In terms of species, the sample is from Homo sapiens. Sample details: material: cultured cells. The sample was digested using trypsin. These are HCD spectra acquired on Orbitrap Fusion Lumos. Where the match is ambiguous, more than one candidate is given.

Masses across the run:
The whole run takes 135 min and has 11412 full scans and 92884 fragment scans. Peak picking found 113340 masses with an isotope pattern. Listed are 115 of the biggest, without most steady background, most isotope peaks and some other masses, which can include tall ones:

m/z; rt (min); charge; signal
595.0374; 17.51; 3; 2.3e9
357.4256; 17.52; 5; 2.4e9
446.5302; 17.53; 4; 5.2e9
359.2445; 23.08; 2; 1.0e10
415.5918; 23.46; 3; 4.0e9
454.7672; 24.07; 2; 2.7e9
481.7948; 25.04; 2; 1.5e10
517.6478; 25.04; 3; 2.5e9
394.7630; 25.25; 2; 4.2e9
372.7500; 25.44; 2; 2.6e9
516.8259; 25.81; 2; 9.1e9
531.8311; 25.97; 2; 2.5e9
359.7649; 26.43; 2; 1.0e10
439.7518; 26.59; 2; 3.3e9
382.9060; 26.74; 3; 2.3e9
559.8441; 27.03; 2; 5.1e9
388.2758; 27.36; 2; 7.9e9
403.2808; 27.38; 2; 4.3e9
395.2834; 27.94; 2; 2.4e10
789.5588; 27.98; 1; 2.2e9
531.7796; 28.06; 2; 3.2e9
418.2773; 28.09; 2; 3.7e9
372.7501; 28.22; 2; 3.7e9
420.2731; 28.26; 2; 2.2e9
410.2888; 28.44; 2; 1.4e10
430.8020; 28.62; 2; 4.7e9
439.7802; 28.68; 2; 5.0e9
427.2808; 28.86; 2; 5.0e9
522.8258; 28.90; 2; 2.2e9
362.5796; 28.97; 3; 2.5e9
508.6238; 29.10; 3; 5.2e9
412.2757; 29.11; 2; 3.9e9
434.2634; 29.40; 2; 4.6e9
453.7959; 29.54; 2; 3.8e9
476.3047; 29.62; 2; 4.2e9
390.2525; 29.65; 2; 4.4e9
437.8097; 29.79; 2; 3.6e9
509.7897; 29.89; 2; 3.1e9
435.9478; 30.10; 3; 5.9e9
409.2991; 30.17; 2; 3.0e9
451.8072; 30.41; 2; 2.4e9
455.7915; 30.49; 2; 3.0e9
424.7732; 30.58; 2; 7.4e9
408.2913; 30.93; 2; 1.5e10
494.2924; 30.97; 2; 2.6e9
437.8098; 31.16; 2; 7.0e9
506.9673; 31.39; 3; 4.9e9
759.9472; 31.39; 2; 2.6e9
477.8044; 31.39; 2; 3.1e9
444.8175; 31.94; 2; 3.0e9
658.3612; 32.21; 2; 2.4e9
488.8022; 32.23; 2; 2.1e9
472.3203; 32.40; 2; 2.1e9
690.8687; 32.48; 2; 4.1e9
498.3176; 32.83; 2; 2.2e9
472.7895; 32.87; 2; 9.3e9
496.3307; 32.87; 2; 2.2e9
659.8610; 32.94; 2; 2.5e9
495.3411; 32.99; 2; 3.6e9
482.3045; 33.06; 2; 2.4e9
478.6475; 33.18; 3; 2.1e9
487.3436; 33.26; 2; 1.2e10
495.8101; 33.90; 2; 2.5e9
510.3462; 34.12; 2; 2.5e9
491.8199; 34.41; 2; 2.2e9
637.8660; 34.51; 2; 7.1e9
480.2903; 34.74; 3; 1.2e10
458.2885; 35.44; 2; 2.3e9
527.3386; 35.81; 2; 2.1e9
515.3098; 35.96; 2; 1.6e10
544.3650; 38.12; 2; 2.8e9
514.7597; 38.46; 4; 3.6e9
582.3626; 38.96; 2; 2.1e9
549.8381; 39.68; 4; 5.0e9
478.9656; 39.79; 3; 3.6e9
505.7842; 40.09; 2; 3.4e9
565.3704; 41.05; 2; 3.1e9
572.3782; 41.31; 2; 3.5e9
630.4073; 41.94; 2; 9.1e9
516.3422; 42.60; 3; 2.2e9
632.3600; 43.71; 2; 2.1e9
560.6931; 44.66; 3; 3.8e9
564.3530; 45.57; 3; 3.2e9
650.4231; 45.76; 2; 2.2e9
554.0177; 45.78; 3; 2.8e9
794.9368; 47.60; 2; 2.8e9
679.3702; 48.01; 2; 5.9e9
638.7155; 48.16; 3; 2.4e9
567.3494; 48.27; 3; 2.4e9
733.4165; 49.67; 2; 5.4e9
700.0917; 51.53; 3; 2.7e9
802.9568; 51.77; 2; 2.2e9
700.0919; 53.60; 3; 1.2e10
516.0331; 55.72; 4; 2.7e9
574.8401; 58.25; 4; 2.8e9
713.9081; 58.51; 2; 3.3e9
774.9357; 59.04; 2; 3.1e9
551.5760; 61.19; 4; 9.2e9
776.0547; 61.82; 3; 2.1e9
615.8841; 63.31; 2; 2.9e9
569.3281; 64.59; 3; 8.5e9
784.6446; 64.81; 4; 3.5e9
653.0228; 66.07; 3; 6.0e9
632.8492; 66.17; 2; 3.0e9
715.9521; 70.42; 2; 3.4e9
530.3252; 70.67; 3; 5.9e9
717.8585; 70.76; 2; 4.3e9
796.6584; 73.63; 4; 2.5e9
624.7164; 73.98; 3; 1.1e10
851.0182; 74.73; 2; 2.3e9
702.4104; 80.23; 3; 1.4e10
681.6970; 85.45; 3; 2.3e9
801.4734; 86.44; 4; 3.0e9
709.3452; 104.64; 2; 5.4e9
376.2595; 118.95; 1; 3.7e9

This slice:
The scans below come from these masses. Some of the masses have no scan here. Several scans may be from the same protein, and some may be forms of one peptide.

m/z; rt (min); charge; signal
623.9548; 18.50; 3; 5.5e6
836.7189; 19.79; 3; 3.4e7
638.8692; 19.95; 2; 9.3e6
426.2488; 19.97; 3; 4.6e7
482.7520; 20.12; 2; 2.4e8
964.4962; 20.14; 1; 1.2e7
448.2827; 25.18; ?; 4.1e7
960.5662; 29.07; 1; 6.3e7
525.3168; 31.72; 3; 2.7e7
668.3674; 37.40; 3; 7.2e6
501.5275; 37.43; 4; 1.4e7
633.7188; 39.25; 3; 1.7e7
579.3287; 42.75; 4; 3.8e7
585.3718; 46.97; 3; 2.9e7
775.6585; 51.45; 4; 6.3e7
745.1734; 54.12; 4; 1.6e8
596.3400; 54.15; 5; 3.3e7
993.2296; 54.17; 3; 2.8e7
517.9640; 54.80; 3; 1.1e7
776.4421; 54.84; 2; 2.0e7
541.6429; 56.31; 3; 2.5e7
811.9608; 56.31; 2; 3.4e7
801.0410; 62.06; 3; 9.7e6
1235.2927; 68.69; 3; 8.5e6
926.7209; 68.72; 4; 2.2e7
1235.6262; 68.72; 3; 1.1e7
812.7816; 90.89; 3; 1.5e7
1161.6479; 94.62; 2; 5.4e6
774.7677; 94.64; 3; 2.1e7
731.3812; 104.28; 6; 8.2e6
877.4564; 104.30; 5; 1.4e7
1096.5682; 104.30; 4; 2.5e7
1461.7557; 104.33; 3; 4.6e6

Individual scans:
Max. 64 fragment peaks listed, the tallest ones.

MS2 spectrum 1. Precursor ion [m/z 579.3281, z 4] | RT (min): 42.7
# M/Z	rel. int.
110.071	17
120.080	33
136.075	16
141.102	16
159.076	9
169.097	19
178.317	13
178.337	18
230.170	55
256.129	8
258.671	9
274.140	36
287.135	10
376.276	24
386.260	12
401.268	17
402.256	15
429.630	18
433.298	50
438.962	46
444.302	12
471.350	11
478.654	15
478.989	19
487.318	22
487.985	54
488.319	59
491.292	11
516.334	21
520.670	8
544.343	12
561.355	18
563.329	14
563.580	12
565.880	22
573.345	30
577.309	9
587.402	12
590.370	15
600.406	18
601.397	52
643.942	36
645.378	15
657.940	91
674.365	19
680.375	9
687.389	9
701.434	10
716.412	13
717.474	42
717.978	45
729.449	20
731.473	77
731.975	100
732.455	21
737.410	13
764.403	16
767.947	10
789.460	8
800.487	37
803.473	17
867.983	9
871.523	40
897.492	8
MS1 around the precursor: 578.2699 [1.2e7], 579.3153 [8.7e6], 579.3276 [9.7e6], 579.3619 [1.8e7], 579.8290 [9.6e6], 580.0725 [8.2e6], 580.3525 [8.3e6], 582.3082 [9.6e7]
Candidate peptides:
#1 TIEK(tmt)FEK(tmt)EAAEM(ox)GK(tmt) | tentative, 60%
Source protein: Elongation factor 1-alpha 1 (EEF1A1, P68104) (or a close relative), if the peptide is right
Marked peaks: 230.17 [intact tag], 433.30 [y2], 120.08 [imm. F], 376.28 [y1], 516.33 [y3-CH4SO], 803.47 [b10++], 645.38 [y4-CH4SO], 563.33 [prec-CH4SO++++], 716.41 [y5-CH4SO], 563.58 [prec-CH4SO++++ 13C], 701.43 [b4], 767.95 [b9++], 867.98 [b11++]

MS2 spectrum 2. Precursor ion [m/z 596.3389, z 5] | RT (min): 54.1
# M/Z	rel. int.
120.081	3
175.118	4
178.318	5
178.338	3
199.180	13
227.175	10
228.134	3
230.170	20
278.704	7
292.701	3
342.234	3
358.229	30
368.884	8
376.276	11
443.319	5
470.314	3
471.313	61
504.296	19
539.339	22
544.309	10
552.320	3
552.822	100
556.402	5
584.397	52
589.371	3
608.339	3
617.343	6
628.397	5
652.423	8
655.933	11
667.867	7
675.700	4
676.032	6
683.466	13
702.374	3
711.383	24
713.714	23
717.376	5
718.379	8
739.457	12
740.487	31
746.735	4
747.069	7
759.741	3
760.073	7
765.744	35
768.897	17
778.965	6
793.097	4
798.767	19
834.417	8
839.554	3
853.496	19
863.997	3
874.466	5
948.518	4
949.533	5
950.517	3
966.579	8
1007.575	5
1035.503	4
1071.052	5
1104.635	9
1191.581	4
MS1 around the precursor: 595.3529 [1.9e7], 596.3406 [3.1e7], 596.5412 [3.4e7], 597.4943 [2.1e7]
Candidate peptides:
#1 (tmt)-QLIVGVNK(tmt)MDSTEPPYSQK(tmt)R | confident, 99%
Source protein: Elongation factor 1-alpha 1 (EEF1A1, P68104) (or a close relative)
Marked peaks: 552.82 [y7++], 471.31 [b2], 584.40 [b3], 765.74 [y16+++], 740.49 [b5], 358.23 [b1], 711.38 [y10++], 713.71 [y14+++], 230.17 [intact tag], 504.30 [y6++], 798.77 [y17+++], 768.90 [y11++], 683.47 [b4], 199.18 [internal-LI-CO], 655.93 [b8++], 227.18 [internal-LI], 544.31 [y7-NH3++], 1104.64 [y7], 368.88 [y7+++], 718.38 [internal-NK(tmt)MD], 834.42 [y12++], 747.07 [y15+++ 13C], 667.87 [y9++], 676.03 [y13+++ 13C], 617.34 [y8++], 778.97 [b10++], 1007.58 [y6], 443.32 [a2], 628.40 [internal-GVNK(tmt)], 556.40 [a3], 675.70 [y13+++], 746.74 [y15+++], 175.12 [y1], 608.34 [y8-H2O++], 702.37 [y10-H2O++], 864.00 [b12-H2O++], 839.55 [b6]

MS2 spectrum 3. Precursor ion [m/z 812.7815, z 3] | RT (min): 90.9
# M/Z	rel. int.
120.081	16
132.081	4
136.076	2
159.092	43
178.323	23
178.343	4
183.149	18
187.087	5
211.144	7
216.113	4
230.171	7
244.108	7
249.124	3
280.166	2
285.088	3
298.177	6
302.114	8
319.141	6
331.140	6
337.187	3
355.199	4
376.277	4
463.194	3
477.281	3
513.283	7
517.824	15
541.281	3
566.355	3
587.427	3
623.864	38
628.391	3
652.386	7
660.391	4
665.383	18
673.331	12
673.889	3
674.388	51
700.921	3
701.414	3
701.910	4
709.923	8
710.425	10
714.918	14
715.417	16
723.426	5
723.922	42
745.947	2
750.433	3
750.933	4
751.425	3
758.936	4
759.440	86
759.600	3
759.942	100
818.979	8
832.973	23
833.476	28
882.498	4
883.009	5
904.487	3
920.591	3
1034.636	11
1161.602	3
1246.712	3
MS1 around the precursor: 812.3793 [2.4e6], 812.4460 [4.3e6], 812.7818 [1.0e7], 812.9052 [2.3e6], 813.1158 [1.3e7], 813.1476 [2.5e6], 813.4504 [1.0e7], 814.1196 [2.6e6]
Candidate peptides:
#1 (tmt)-K(tmt)IGYNPDTVAFVPISGWN | confident, 99%
Source protein: Elongation factor 1-alpha 1 (EEF1A1, P68104) (or a close relative)
Marked peaks: 759.94 [b10++ 13C], 759.44 [b10++], 674.39 [b8++], 159.09 [imm. W], 723.92 [b9++], 623.86 [b7++], 833.48 [b11++ 13C], 832.97 [b11++], 665.38 [b8-H2O++], 183.15 [internal-PI-CO], 120.08 [imm. F], 715.42 [b9-H2O++ 13C], 517.82 [b5++], 714.92 [b9-H2O++], 673.33 [y6], 1034.64 [b5], 302.11 [y2-NH3], 211.14 [internal-PI], 244.11 [internal-GW], 230.17 [intact tag], 331.14 [internal-SGW], 298.18 [internal-PIS], 319.14 [y2], 750.93 [b10-NH3++], 355.20 [internal-PISG], 216.11 [internal-GW-CO], 1246.71 [b7], 463.19 [y4], 920.59 [b4], 587.43 [b1], 541.28 [internal-PISGW], 750.43 [b10-H2O++], 566.36 [b6++], 136.08 [imm. Y], 280.17 [internal-PIS-H2O]

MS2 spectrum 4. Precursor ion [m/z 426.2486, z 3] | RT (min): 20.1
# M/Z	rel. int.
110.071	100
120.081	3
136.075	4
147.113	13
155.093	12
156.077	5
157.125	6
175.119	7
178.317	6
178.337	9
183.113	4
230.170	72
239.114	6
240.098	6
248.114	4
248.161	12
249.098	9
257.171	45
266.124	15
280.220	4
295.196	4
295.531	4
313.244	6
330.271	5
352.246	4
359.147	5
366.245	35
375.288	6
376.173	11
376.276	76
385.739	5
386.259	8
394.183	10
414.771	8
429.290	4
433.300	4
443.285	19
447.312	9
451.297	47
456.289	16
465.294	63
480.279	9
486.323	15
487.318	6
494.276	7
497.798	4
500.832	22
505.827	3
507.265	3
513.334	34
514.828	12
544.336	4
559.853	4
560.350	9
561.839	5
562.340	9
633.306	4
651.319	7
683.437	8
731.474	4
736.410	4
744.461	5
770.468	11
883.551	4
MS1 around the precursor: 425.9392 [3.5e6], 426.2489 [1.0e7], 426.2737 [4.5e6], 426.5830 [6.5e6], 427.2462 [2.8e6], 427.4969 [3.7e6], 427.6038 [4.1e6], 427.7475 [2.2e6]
Candidate peptides:
#1 HQQLSGLHK(tmt) | confident, 99%
Source protein: RNA-binding protein 10 (RBM10, P98175)
Marked peaks: 110.07 [imm. H], 376.28 [y1], 230.17 [intact tag], 257.17 [y2++], 513.33 [y2], 266.12 [b2], 376.17 [b3-H2O], 770.47 [y5], 394.18 [b3], 249.10 [b2-NH3], 683.44 [y4], 651.32 [b6], 385.74 [y5++], 633.31 [b6-H2O], 883.55 [y6], 497.80 [y7-NH3++], 248.11 [b2-H2O], 507.27 [b4]

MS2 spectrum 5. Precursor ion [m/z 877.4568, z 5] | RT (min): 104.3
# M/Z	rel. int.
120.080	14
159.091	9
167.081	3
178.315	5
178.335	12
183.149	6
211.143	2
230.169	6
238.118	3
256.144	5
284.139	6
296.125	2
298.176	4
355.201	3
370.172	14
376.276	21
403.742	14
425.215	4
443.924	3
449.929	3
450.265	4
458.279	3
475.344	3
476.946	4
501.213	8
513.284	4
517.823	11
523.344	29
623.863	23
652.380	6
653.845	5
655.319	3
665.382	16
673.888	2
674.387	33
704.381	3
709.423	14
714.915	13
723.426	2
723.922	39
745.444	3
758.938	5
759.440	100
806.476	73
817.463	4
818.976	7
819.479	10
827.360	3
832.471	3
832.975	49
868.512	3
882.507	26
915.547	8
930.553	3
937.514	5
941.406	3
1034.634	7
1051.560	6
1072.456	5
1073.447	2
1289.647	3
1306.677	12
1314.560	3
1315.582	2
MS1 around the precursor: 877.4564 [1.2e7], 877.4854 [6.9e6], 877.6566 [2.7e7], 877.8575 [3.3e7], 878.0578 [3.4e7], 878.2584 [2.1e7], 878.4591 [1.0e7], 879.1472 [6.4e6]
Against scan 3, this peptide measures about 1946.92 Da heavier. The peaks in common include scan 3's b5, b5++, b7++, b8++, b9++, b10++ and b11++.
Candidate peptides:
#1 (tmt)-K(tmt)IGYNPDTVAFVPISGWNGDNMLEPSANMPWFK(tmt) | fairly confident, 90%
Source protein: Elongation factor 1-alpha 1 (EEF1A1, P68104) (or a close relative)
Marked peaks: 759.44 [b10++], 806.48 [y4], 832.98 [b11++], 723.92 [b9++], 674.39 [b8++], 523.34 [y2], 882.51 [b12++], 623.86 [b7++], 376.28 [y1], 665.38 [b8-H2O++], 120.08 [imm. F], 370.17 [internal-PSAN], 709.42 [y3], 403.74 [y4++], 714.92 [b9-H2O++], 1306.68 [y9], 517.82 [b5++], 159.09 [imm. W], 501.21 [internal-PSANM], 1034.63 [b5], 230.17 [intact tag], 183.15 [internal-PI-CO], 1051.56 [y6], 284.14 [internal-PW], 937.51 [y5], 256.14 [internal-PW-CO], 653.85 [y9++], 298.18 [internal-PIS], 655.32 [internal-PISGWN], 1289.65 [y9-NH3], 211.14 [internal-PI]

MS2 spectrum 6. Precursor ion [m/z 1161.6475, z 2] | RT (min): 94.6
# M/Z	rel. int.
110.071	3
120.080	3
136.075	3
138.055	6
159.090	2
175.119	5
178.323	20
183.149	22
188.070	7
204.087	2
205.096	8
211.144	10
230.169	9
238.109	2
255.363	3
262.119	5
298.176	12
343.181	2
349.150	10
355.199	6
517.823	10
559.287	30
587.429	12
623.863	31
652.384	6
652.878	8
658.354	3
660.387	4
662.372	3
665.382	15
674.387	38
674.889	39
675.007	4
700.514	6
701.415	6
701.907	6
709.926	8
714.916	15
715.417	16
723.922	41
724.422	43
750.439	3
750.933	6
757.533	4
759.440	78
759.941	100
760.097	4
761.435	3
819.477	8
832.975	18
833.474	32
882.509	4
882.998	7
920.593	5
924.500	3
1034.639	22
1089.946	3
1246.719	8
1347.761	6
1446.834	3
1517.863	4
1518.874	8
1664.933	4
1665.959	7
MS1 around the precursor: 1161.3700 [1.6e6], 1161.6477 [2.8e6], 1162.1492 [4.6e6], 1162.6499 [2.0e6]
Compared with scan 3, this peptide measures about 114.04 Da lighter. The peaks in common include scan 3's b1, b4, b5, b7, b8++, b9++, b10++ and b11++. Shifted by that mass: that scan's y2 to 205.10 (y1 here), y4 to 349.15 (y3 here), y6 to 559.29 (y5 here).
Candidate peptides:
#1 (tmt)-K(tmt)IGYNPDTVAFVPISGW | confident, 99%
Source protein: Elongation factor 1-alpha 1 (EEF1A1, P68104) (or a close relative)
Marked peaks: 759.94 [b10++ 13C], 759.44 [b10++], 724.42 [b9++ 13C], 723.92 [b9++], 674.89 [b8++ 13C], 674.39 [b8++], 833.47 [b11++ 13C], 559.29 [y5], 183.15 [internal-PI-CO], 1034.64 [b5], 832.98 [b11++], 715.42 [b9-H2O++ 13C], 714.92 [b9-H2O++], 665.38 [b8-H2O++], 298.18 [internal-PIS], 587.43 [b1], 211.14 [internal-PI], 349.15 [y3], 230.17 [intact tag], 205.10 [y1], 1246.72 [b7], 750.93 [b10-NH3++], 700.51 [b2], 1347.76 [b8], 355.20 [internal-PISG], 920.59 [b4], 262.12 [y2], 757.53 [b3], 882.51 [b12++], 1664.93 [b11], 1517.86 [b10], 750.44 [b10-H2O++], 658.35 [y6], 1446.83 [b9], 136.08 [imm. Y], 120.08 [imm. F], 159.09 [imm. W]

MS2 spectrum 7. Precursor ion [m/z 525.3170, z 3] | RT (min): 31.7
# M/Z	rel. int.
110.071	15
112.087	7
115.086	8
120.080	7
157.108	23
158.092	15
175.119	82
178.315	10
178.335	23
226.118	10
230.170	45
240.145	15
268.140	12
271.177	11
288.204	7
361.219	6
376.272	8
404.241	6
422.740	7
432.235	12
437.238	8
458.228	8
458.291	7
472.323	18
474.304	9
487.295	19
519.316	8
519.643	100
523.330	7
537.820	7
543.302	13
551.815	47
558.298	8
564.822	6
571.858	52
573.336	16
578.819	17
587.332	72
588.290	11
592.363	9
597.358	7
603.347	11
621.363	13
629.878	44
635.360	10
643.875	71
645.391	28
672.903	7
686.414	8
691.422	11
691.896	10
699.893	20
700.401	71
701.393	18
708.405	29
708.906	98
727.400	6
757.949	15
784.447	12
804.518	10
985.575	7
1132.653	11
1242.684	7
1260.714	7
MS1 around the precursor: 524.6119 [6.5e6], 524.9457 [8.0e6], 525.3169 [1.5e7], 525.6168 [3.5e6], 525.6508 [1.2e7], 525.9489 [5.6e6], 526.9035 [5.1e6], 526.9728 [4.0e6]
Candidate peptides:
#1 RQFPSK(tmt)EALIR | confident, 99%
Source protein: RNA-binding protein 10 (RBM10, P98175)
Marked peaks: 519.64 [prec-NH3+++], 175.12 [y1], 587.33 [b8++], 643.88 [b9++], 571.86 [y8++], 551.82 [b7++], 230.17 [intact tag], 645.39 [y9++], 157.11 [y1-H2O], 487.30 [b6++], 472.32 [y4], 578.82 [b8-NH3++], 158.09 [y1-NH3], 543.30 [b7-NH3++], 432.24 [b3], 268.14 [b2-NH3], 271.18 [y2-NH3], 691.90 [b10-NH3++], 635.36 [b9-NH3++], 519.32 [prec-H2O+++], 523.33 [y7++], 120.08 [imm. F], 288.20 [y2], 112.09 [imm. R-NH3], 404.24 [a3]

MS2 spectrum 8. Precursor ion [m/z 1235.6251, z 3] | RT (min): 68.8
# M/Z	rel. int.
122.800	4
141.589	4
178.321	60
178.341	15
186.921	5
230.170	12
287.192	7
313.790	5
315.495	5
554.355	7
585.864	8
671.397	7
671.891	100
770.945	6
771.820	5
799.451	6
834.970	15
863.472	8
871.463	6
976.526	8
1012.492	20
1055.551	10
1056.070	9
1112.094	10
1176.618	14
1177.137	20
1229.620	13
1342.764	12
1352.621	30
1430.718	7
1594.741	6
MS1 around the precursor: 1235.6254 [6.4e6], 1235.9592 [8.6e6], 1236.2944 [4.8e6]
Candidate peptides:
#1 (tmt)-GPGITGTK(tmt)GDPTGAGPEASLEPGADSVSMQAFSR via the M+1 peak | fairly confident, 90%
Source protein: RNA-binding protein 10 (RBM10, P98175)
Marked peaks: 671.89 [b10++], 1352.62 [y13], 1012.49 [y9], 834.97 [b14++], 1176.62 [b21++], 1229.62 [prec-NH3+++], 230.17 [intact tag], 1342.76 [b10], 1112.09 [b20++], 1055.55 [b19++], 976.53 [b17++], 863.47 [b15++], 585.86 [b8++], 287.19 [b1], 1430.72 [b27-H2O++], 554.36 [b4], 1594.74 [y15], 770.95 [b12++], 799.45 [b13++]

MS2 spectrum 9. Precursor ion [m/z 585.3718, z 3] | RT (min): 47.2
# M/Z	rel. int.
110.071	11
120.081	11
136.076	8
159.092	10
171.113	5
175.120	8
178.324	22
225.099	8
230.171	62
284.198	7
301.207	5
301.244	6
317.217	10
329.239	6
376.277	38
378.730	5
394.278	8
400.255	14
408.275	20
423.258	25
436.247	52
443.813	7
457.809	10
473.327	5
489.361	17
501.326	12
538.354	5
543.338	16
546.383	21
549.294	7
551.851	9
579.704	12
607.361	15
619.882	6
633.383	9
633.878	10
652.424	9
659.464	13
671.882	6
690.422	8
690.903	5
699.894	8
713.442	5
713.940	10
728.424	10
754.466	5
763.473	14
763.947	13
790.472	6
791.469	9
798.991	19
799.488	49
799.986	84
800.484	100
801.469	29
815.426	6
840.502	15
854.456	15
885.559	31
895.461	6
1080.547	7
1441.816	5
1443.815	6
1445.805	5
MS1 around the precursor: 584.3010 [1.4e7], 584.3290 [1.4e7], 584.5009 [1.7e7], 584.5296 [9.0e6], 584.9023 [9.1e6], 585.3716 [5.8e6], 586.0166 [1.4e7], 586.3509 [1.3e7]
Candidate peptides:
#1 (tmt)-VK(tmt)EVSTYIK(tmt) | confident, 99%
Source protein: Elongation factor 1-alpha 1 (EEF1A1, P68104) (or a close relative)
Marked peaks: 230.17 [intact tag], 376.28 [y1], 408.28 [b3++], 489.36 [y2], 543.34 [b6-NH3++], 840.50 [y5], 579.70 [prec-NH3+++], 501.33 [b5++], 457.81 [b4++], 652.42 [y3], 633.38 [b7++], 551.85 [b6++], 136.08 [imm. Y], 329.24 [b1], 301.24 [a1], 713.44 [y8++]

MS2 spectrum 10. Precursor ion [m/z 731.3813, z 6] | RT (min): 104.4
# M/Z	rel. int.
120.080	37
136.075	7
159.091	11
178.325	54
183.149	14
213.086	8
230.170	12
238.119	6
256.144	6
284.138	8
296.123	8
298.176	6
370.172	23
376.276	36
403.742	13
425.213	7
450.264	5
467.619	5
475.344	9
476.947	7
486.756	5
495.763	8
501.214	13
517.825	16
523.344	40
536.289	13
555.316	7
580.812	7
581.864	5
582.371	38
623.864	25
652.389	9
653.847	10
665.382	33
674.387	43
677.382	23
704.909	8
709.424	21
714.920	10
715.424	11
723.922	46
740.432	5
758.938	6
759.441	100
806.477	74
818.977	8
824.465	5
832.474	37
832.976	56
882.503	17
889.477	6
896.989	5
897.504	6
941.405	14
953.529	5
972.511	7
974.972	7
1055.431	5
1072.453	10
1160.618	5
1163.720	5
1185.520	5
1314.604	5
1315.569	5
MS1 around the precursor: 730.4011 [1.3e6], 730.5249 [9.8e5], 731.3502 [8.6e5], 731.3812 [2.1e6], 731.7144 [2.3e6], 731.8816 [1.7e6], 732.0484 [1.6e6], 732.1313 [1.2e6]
The same neutral mass as scan 5, in a different charge state and at about the same time. Shared peaks include scan 5's b11++, b12++, y1, y2, y3, y4, y4++ and y9++.
Candidate peptides:
#1 (tmt)-K(tmt)IGYNPDTVAFVPISGWNGDNMLEPSANMPWFK(tmt) | fairly confident, 90%
Source protein: Elongation factor 1-alpha 1 (EEF1A1, P68104) (or a close relative)
Marked peaks: 759.44 [b10++], 806.48 [y4], 832.98 [b11++], 723.92 [b9++], 674.39 [b8++], 523.34 [y2], 120.08 [imm. F], 376.28 [y1], 665.38 [b8-H2O++], 623.86 [b7++], 370.17 [internal-PSAN], 709.42 [y3], 882.50 [b12++], 517.83 [b5++], 403.74 [y4++], 501.21 [internal-PSANM], 230.17 [intact tag], 159.09 [imm. W], 715.42 [b9-H2O++ 13C], 714.92 [b9-H2O++], 653.85 [y9++], 213.09 [internal-PD], 284.14 [internal-PW], 136.08 [imm. Y], 256.14 [internal-PW-CO], 298.18 [internal-PIS], 824.47 [b11-NH3++]

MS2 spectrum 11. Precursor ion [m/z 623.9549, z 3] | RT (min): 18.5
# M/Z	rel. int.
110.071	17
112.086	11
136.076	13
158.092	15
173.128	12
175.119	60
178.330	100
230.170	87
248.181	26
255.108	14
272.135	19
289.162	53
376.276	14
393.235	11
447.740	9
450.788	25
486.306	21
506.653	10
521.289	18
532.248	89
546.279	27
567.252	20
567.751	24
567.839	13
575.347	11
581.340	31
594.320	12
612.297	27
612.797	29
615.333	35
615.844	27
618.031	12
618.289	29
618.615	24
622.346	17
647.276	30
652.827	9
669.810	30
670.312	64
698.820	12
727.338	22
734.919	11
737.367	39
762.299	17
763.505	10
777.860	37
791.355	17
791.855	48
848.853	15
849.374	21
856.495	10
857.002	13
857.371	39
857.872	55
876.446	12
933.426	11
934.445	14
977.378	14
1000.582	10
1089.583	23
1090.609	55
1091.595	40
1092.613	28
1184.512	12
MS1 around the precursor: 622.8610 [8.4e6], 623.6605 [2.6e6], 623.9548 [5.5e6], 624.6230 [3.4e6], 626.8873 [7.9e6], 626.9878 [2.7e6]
Candidate peptides:
#1 (tmt)-YGATDRSQDDGGENR | confident, 99%
Source protein: RNA-binding protein 10 (RBM10, P98175)
Marked peaks: 532.25 [y5], 230.17 [intact tag], 175.12 [y1], 289.16 [y2], 737.37 [b5], 647.28 [y6], 669.81 [b10++], 618.29 [prec-NH3+++], 612.80 [b9++ 13C], 612.30 [b9++], 567.75 [y10++ 13C], 567.25 [y10++], 272.14 [y2-NH3], 521.29 [b3], 762.30 [y7], 791.36 [b13++], 622.35 [b4], 158.09 [y1-NH3], 977.38 [y9], 136.08 [imm. Y], 876.45 [b6-NH3], 112.09 [imm. R-NH3], 393.24 [b1]

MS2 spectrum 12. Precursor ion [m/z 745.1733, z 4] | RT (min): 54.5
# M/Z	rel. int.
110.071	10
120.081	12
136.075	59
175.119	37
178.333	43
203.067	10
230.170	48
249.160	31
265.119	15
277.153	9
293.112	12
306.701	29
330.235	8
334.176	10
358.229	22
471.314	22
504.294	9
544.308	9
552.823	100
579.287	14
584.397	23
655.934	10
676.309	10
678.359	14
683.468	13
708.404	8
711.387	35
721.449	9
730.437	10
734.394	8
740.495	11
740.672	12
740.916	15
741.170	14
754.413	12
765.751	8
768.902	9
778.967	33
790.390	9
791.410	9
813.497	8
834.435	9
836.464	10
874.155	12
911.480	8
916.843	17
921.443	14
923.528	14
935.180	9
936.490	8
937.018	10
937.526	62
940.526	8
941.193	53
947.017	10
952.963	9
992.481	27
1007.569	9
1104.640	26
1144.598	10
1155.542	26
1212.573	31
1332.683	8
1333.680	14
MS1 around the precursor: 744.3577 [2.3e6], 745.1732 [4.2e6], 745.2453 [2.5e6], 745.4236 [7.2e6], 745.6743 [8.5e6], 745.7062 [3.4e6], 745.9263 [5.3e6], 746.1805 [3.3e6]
The same neutral mass as scan 2, at another charge and at about the same time. Recurring here: scan 2's y1, y6, y6++, y7, y7++, y10++, y11++ and y16+++.
Candidate peptides:
#1 (tmt)-QLIVGVNK(tmt)MDSTEPPYSQK(tmt)R | confident, 99%
Source protein: Elongation factor 1-alpha 1 (EEF1A1, P68104) (or a close relative)
Marked peaks: 552.82 [y7++], 937.53 [b13++], 136.08 [imm. Y], 230.17 [intact tag], 175.12 [y1], 711.39 [y10++], 778.97 [b10++], 1104.64 [y7], 584.40 [b3], 471.31 [b2], 358.23 [b1], 740.92 [prec-NH3++++], 741.17 [prec-NH3++++ 13C], 683.47 [b4], 874.16 [y19+++], 740.67 [prec-H2O++++], 740.50 [b5], 836.46 [y18+++], 655.93 [b8++], 203.07 [internal-DS], 730.44 [y4-NH3], 544.31 [y7-NH3++], 721.45 [b9++], 1007.57 [y6], 504.29 [y6++], 935.18 [b19+++], 768.90 [y11++], 765.75 [y16+++], 330.24 [a1]

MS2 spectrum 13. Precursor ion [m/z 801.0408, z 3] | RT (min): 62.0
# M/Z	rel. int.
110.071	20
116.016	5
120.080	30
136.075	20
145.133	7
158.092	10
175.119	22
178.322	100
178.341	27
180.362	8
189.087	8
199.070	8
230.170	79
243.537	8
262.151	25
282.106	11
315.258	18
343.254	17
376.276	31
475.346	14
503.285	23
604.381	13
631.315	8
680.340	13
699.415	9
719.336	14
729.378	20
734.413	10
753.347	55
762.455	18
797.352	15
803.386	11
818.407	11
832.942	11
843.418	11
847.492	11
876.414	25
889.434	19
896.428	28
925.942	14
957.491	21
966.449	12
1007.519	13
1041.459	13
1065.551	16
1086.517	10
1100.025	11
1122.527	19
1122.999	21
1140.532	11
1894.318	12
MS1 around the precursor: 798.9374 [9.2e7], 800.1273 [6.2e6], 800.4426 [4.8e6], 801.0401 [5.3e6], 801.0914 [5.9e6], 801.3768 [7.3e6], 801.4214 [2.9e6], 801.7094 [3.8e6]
Candidate peptides:
#1 (tmt)-LC(cam)PENFRDEDVFVC(cam)ESR | confident, 99%
Source protein: Protein polybromo-1 (PBRM1, Q86U86)
Marked peaks: 230.17 [intact tag], 753.35 [b10++], 120.08 [imm. F], 896.43 [y7], 876.41 [b12++], 262.15 [y2], 503.29 [b2], 175.12 [y1], 729.38 [b4], 315.26 [a1], 343.25 [b1], 797.35 [y6], 925.94 [b13++], 843.42 [b5], 158.09 [y1-NH3], 631.32 [b8++]

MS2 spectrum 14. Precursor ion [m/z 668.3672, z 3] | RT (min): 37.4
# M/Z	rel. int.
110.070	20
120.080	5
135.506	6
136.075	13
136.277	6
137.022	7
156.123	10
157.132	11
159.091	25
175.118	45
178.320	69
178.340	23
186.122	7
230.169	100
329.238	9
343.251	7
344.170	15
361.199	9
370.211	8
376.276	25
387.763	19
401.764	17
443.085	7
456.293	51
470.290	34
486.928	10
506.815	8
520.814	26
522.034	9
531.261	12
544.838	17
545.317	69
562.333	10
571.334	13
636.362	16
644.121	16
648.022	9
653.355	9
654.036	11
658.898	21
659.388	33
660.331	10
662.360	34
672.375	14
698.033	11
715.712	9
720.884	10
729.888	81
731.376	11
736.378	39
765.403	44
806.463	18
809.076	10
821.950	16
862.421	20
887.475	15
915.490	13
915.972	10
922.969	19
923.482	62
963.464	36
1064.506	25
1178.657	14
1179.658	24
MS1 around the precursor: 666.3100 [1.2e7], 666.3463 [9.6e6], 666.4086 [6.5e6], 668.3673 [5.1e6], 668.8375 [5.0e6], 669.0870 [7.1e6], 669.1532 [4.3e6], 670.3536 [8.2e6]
Candidate peptides:
#1 (tmt)-SK(tmt)GAHTTMADALWR | confident, 99%
Source protein: Protein polybromo-1 (PBRM1, Q86U86)
Marked peaks: 230.17 [intact tag], 729.89 [b10++], 545.32 [y4], 175.12 [y1], 765.40 [b11++], 963.46 [y8], 662.36 [prec-H2O+++], 470.29 [b5++], 520.81 [b6++], 1064.51 [y9], 159.09 [imm. W], 110.07 [imm. H], 862.42 [y7], 401.76 [b4++], 821.95 [b12++], 344.17 [y2-NH3], 672.38 [b9++], 571.33 [b7++], 731.38 [y6], 562.33 [b7-H2O++], 720.88 [b10-H2O++], 660.33 [y5], 361.20 [y2]

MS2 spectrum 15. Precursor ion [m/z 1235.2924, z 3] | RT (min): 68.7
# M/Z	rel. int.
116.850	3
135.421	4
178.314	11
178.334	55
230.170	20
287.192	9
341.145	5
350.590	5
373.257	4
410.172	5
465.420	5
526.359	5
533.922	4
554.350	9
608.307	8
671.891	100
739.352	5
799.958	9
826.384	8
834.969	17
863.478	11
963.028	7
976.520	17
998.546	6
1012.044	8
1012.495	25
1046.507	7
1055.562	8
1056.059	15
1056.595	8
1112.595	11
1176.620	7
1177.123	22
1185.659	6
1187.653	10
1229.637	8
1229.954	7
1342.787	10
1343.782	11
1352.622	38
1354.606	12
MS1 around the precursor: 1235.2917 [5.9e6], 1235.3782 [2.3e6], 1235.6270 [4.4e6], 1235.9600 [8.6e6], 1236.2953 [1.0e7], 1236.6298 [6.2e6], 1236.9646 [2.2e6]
Candidate peptides:
#1 (tmt)-GPGITGTK(tmt)GDPTGAGPEASLEPGADSVSMQAFSR | fairly confident, 90%
Source protein: RNA-binding protein 10 (RBM10, P98175)
Marked peaks: 671.89 [b10++], 1352.62 [y13], 1012.50 [y9], 230.17 [intact tag], 976.52 [b17++], 834.97 [b14++], 1056.06 [b19++ 13C], 863.48 [b15++], 1343.78 [b10 13C], 1342.79 [b10], 554.35 [b4], 287.19 [b1], 826.38 [y7], 1055.56 [b19++], 608.31 [y5], 1012.04 [b18++], 1176.62 [b21++], 739.35 [y6], 341.15 [internal-PGAD]

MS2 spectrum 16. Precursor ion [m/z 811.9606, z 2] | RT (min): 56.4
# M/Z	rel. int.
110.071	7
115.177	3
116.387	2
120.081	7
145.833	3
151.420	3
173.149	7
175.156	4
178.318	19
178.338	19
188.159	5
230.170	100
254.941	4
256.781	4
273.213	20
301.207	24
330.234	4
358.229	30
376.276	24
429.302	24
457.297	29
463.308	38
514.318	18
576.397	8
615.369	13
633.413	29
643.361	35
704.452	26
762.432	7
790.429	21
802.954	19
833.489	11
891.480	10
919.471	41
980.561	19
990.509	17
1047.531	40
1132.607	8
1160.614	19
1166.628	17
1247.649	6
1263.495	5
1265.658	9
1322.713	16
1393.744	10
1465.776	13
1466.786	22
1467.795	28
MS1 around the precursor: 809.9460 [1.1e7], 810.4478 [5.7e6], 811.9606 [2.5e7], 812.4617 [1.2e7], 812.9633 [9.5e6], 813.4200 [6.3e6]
Candidate peptides:
#1 (tmt)-AGVGEFEAGISK(tmt) | confident, 99%
Source protein: Elongation factor 1-alpha 1 (EEF1A1, P68104) (or a close relative)
Marked peaks: 230.17 [intact tag], 919.47 [b7], 1047.53 [b9], 463.31 [y2], 643.36 [b5], 358.23 [b2], 633.41 [y4], 457.30 [b3], 704.45 [y5], 301.21 [b1], 429.30 [a3], 376.28 [y1], 790.43 [b6], 273.21 [a1], 1160.61 [b10], 980.56 [y7], 802.95 [prec-H2O++], 514.32 [b4], 1166.63 [y9], 990.51 [b8], 1322.71 [y11], 615.37 [a5], 833.49 [y6], 891.48 [a7], 576.40 [y3], 120.08 [imm. F], 762.43 [a6], 1247.65 [b11], 330.23 [a2]

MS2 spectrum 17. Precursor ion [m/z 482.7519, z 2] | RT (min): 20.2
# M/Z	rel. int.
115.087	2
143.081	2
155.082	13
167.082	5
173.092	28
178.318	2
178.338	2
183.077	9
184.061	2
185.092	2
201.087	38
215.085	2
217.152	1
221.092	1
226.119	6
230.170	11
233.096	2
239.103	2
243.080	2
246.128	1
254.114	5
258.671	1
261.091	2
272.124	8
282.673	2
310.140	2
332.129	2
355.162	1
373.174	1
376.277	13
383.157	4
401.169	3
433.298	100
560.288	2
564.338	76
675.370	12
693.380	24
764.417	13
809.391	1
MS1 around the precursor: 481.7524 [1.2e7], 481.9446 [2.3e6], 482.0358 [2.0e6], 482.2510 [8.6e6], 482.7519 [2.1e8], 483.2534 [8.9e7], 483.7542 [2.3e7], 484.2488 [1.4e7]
Candidate peptides:
#1 EAAEMGK(tmt) | confident, 99%
Source protein: Elongation factor 1-alpha 1 (EEF1A1, P68104) (or a close relative)
Marked peaks: 433.30 [y2], 564.34 [y3], 201.09 [b2], 173.09 [a2], 693.38 [y4], 764.42 [y5], 376.28 [y1], 675.37 [y4-H2O], 230.17 [intact tag], 183.08 [b2-H2O], 272.12 [b3], 254.11 [b3-H2O], 383.16 [b4-H2O], 401.17 [b4], 243.08 [internal-EM-H2O], 332.13 [internal-AEM], 143.08 [internal-AA], 261.09 [internal-EM], 115.09 [internal-AA-CO], 233.10 [internal-EM-CO], 373.17 [a4]

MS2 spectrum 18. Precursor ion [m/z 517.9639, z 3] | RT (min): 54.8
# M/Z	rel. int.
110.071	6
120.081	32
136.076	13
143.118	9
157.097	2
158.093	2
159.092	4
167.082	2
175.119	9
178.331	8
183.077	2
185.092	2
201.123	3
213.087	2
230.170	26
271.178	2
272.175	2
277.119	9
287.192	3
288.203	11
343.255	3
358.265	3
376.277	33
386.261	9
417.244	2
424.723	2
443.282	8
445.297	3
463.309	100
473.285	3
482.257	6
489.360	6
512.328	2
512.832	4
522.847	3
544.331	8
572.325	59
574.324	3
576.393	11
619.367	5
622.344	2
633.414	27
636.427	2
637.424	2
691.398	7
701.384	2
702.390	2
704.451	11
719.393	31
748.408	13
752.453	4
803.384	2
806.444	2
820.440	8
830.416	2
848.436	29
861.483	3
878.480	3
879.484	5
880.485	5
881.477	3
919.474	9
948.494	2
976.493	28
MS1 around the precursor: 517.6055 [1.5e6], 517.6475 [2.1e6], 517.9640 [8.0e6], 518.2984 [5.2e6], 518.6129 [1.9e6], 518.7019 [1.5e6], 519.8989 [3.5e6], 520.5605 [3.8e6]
Compared with scan 16, this peptide measures about 71.04 Da lighter. Recurring here: scan 16's y1, y2, y3, y4 and y5. Moved by the same mass: scan 16's b2 to 287.19 (b1 here), b3 to 386.26 (b2 here), b4 to 443.28 (b3 here), b5 to 572.33 (b4 here), b6 to 719.39 (b5 here).
Candidate peptides:
#1 (tmt)-GVGEFEAGISK(tmt) | confident, 99%
Source protein: Elongation factor 1-alpha 1 (EEF1A1, P68104) (or a close relative)
Marked peaks: 463.31 [y2], 572.33 [b4], 376.28 [y1], 120.08 [imm. F], 719.39 [b5], 848.44 [b6], 976.49 [b8], 633.41 [y4], 230.17 [intact tag], 576.39 [y3], 704.45 [y5], 919.47 [b7], 386.26 [b2], 277.12 [internal-EF], 544.33 [a4], 820.44 [a6], 443.28 [b3], 691.40 [a5], 201.12 [internal-IS], 358.27 [a2], 287.19 [b1], 445.30 [y2-H2O], 157.10 [internal-VG], 948.49 [a8], 701.38 [b5-H2O]

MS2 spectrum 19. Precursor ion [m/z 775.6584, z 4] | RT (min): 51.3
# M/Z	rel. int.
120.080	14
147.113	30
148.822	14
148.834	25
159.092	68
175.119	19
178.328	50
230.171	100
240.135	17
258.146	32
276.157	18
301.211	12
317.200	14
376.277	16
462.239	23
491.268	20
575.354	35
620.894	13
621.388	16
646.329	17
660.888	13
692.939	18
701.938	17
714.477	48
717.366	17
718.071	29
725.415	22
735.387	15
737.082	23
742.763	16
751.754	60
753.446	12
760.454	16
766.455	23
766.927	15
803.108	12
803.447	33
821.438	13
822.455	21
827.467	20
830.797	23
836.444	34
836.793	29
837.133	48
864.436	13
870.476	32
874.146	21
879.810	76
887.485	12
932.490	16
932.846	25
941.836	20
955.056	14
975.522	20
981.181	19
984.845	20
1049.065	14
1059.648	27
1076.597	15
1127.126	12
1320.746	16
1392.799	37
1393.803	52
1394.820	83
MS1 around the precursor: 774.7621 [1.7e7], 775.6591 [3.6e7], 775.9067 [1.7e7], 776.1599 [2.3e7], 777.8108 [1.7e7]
Candidate peptides: no confident match

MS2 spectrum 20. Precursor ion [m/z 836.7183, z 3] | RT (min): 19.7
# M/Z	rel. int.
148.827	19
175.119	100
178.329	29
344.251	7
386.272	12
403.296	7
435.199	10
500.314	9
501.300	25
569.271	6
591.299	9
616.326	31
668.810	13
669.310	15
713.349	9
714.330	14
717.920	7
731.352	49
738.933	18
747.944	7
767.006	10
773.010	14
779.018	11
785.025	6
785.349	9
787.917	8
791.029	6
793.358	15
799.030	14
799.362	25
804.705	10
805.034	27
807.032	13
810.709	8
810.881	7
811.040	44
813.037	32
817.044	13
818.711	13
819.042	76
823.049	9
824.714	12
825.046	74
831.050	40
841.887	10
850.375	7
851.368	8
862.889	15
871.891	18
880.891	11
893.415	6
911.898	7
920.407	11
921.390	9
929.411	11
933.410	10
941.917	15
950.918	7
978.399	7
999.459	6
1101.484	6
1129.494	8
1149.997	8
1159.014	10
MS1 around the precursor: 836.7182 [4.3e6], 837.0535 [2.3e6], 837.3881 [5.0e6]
Candidate peptides: unassigned

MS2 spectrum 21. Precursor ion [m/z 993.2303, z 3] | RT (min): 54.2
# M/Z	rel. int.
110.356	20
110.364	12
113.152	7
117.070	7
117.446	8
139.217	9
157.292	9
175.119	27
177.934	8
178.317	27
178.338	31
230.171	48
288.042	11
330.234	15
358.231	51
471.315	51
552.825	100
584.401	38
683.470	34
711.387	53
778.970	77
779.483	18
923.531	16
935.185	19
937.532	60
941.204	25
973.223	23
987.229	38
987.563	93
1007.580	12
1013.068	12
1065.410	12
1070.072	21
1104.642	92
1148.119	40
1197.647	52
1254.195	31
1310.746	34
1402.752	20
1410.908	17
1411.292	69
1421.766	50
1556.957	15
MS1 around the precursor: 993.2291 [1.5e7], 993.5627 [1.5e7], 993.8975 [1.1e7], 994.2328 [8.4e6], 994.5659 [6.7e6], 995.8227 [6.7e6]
The same neutral mass as scan 12, at another charge and at about the same time. Shared peaks include that scan's b4, b10++, b13++, y1, y6, y7, y7++ and y10++.
Candidate peptides:
#1 (tmt)-QLIVGVNK(tmt)MDSTEPPYSQK(tmt)R | fairly confident, 90%
Source protein: Elongation factor 1-alpha 1 (EEF1A1, P68104) (or a close relative)
Marked peaks: 552.83 [y7++], 987.56 [prec-NH3+++], 1104.64 [y7], 778.97 [b10++], 937.53 [b13++], 711.39 [y10++], 1197.65 [y17++], 358.23 [b1], 471.32 [b2], 1421.77 [y10], 230.17 [intact tag], 1148.12 [y16++], 584.40 [b3], 987.23 [prec-H2O+++], 683.47 [b4], 1310.75 [y19++], 1254.20 [y18++], 175.12 [y1], 1070.07 [y14++], 330.23 [a1], 1007.58 [y6]

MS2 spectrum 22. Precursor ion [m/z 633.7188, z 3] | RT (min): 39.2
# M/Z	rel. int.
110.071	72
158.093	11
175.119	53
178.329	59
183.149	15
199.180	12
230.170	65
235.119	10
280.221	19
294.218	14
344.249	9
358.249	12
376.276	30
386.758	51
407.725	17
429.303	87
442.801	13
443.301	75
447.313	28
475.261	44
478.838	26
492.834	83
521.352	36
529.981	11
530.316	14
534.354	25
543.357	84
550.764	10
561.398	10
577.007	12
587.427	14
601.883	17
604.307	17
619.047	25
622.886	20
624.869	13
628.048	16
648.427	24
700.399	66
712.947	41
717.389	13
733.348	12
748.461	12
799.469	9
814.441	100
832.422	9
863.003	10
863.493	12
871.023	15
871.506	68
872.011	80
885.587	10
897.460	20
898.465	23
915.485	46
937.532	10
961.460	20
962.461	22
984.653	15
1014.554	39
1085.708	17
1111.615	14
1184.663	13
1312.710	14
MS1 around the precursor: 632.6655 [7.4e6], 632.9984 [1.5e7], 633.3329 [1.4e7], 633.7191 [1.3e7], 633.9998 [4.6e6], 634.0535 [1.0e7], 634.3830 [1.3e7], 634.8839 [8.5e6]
Candidate peptides:
#1 (tmt)-K(tmt)QGIVTPIEAQTR | confident, 99%
Source protein: RNA-binding protein 10 (RBM10, P98175)
Marked peaks: 814.44 [y7], 543.36 [b6++], 492.83 [b5++], 443.30 [b4++], 230.17 [intact tag], 175.12 [y1], 386.76 [b3++], 915.49 [y8], 475.26 [y4], 712.95 [b9++], 1014.55 [y9], 534.35 [b6-H2O++], 648.43 [b8++], 898.47 [y8-NH3], 407.73 [y7++], 604.31 [y5], 1085.71 [b6], 628.05 [prec-NH3+++], 984.65 [b5], 1312.71 [y12], 587.43 [b1], 294.22 [b1++], 1184.66 [y11], 717.39 [y6], 358.25 [b2++], 748.46 [b10++], 158.09 [y1-NH3], 885.59 [b4]

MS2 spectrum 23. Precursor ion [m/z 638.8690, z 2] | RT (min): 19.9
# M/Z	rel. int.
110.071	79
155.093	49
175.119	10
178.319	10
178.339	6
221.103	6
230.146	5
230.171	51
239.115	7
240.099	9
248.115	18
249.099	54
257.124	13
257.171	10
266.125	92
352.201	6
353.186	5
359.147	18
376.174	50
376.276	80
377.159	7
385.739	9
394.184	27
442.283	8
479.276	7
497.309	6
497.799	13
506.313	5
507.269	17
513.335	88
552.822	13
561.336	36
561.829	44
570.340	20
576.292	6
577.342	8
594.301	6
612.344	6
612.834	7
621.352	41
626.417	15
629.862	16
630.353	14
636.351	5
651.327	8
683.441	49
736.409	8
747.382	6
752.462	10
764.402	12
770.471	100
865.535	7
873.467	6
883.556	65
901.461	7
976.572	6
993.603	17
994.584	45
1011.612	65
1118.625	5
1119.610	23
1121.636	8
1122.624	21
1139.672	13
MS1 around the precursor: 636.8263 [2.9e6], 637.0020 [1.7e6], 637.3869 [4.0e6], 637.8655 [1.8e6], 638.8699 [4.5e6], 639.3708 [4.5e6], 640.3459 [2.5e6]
The same neutral mass as scan 4, at another charge and at about the same time. The peaks in common include that scan's b4, b6, y1, y2, y4, y5, y5++ and y6.
Candidate peptides:
#1 HQQLSGLHK(tmt) | confident, 99%
Source protein: RNA-binding protein 10 (RBM10, P98175)
Marked peaks: 770.47 [y5], 266.13 [b2], 513.34 [y2], 376.28 [y1], 110.07 [imm. H], 1011.61 [y7], 883.56 [y6], 249.10 [b2-NH3], 230.17 [intact tag], 376.17 [b3-H2O], 683.44 [y4], 994.58 [y7-NH3], 561.83 [y8-NH3++], 561.34 [y8-H2O++], 394.18 [b3], 570.34 [y8++], 248.12 [b2-H2O], 507.27 [b4], 993.60 [y7-H2O], 629.86 [prec-H2O++], 626.42 [y3], 630.35 [prec-NH3++], 257.12 [internal-QQ], 1139.67 [y8], 497.80 [y7-NH3++], 764.40 [b7], 752.46 [y5-H2O], 385.74 [y5++], 651.33 [b6], 442.28 [y6++], 736.41 [a7], 377.16 [b3-NH3], 901.46 [b8], 479.28 [a4], 576.29 [b5-H2O], 873.47 [a8], 594.30 [b5], 747.38 [b7-NH3], 497.31 [y7-H2O++], 506.31 [y7++]

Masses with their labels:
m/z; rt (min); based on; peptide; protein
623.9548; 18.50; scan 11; (tmt)-YGATDRSQDDGGENR; RBM10
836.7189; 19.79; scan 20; unknown; -
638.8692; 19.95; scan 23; HQQLSGLHK(tmt); RBM10
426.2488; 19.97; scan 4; HQQLSGLHK(tmt); RBM10
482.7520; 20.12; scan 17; EAAEMGK(tmt); EEF1A1 (or a close relative)
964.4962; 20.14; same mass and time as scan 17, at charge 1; EAAEMGK(tmt); EEF1A1 (or a close relative)
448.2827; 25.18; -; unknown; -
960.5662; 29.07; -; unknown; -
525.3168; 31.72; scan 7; RQFPSK(tmt)EALIR; RBM10
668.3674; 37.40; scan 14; (tmt)-SK(tmt)GAHTTMADALWR; PBRM1
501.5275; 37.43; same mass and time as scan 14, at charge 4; (tmt)-SK(tmt)GAHTTMADALWR; PBRM1
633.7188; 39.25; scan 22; (tmt)-K(tmt)QGIVTPIEAQTR; RBM10
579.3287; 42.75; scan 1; TIEK(tmt)FEK(tmt)EAAEM(ox)GK(tmt) (uncertain); EEF1A1 (or a close relative), if the peptide is right
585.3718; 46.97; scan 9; (tmt)-VK(tmt)EVSTYIK(tmt); EEF1A1 (or a close relative)
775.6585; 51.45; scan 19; unknown; -
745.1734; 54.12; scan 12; (tmt)-QLIVGVNK(tmt)MDSTEPPYSQK(tmt)R; EEF1A1 (or a close relative)
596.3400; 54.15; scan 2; (tmt)-QLIVGVNK(tmt)MDSTEPPYSQK(tmt)R; EEF1A1 (or a close relative)
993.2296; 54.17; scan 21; (tmt)-QLIVGVNK(tmt)MDSTEPPYSQK(tmt)R; EEF1A1 (or a close relative)
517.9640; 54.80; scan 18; (tmt)-GVGEFEAGISK(tmt); EEF1A1 (or a close relative)
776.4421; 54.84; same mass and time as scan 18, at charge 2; (tmt)-GVGEFEAGISK(tmt); EEF1A1 (or a close relative)
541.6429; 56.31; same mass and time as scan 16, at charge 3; (tmt)-AGVGEFEAGISK(tmt); EEF1A1 (or a close relative)
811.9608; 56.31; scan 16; (tmt)-AGVGEFEAGISK(tmt); EEF1A1 (or a close relative)
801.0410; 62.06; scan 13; (tmt)-LC(cam)PENFRDEDVFVC(cam)ESR; PBRM1
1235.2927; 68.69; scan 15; (tmt)-GPGITGTK(tmt)GDPTGAGPEASLEPGADSVSMQAFSR; RBM10
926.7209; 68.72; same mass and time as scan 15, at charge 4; (tmt)-GPGITGTK(tmt)GDPTGAGPEASLEPGADSVSMQAFSR; RBM10
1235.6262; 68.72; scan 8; (tmt)-GPGITGTK(tmt)GDPTGAGPEASLEPGADSVSMQAFSR via the M+1 peak; RBM10
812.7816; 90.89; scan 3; (tmt)-K(tmt)IGYNPDTVAFVPISGWN; EEF1A1 (or a close relative)
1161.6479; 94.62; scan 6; (tmt)-K(tmt)IGYNPDTVAFVPISGW; EEF1A1 (or a close relative)
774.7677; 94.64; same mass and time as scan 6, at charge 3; (tmt)-K(tmt)IGYNPDTVAFVPISGW; EEF1A1 (or a close relative)
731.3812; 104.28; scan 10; (tmt)-K(tmt)IGYNPDTVAFVPISGWNGDNMLEPSANMPWFK(tmt); EEF1A1 (or a close relative)
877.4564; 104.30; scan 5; (tmt)-K(tmt)IGYNPDTVAFVPISGWNGDNMLEPSANMPWFK(tmt); EEF1A1 (or a close relative)
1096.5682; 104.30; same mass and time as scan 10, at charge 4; (tmt)-K(tmt)IGYNPDTVAFVPISGWNGDNMLEPSANMPWFK(tmt); EEF1A1 (or a close relative)
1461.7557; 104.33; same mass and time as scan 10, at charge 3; (tmt)-K(tmt)IGYNPDTVAFVPISGWNGDNMLEPSANMPWFK(tmt); EEF1A1 (or a close relative)

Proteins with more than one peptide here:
- Scans 2, 3, 5, 6, 9, 10, 12, 16, 17, 18 and 21: 8 peptides of Elongation factor 1-alpha 1 (EEF1A1, P68104). These scans cover residues 45-51, 118-129, 147-166 and 171-212 of its 462 residues. Each could also come from a close relative. Scan 1 may belong here too.
- Scans 4, 7, 8, 11, 15, 22 and 23: 5 peptides of RNA-binding protein 10 (RBM10, P98175). These scans cover residues 16-30, 465-498, 766-785 and 881-893 of its 930 residues.
- Scans 13 and 14: 2 peptides of Protein polybromo-1 (PBRM1, Q86U86). These scans cover residues 1046-1062 and 1655-1668 of its 1689 residues.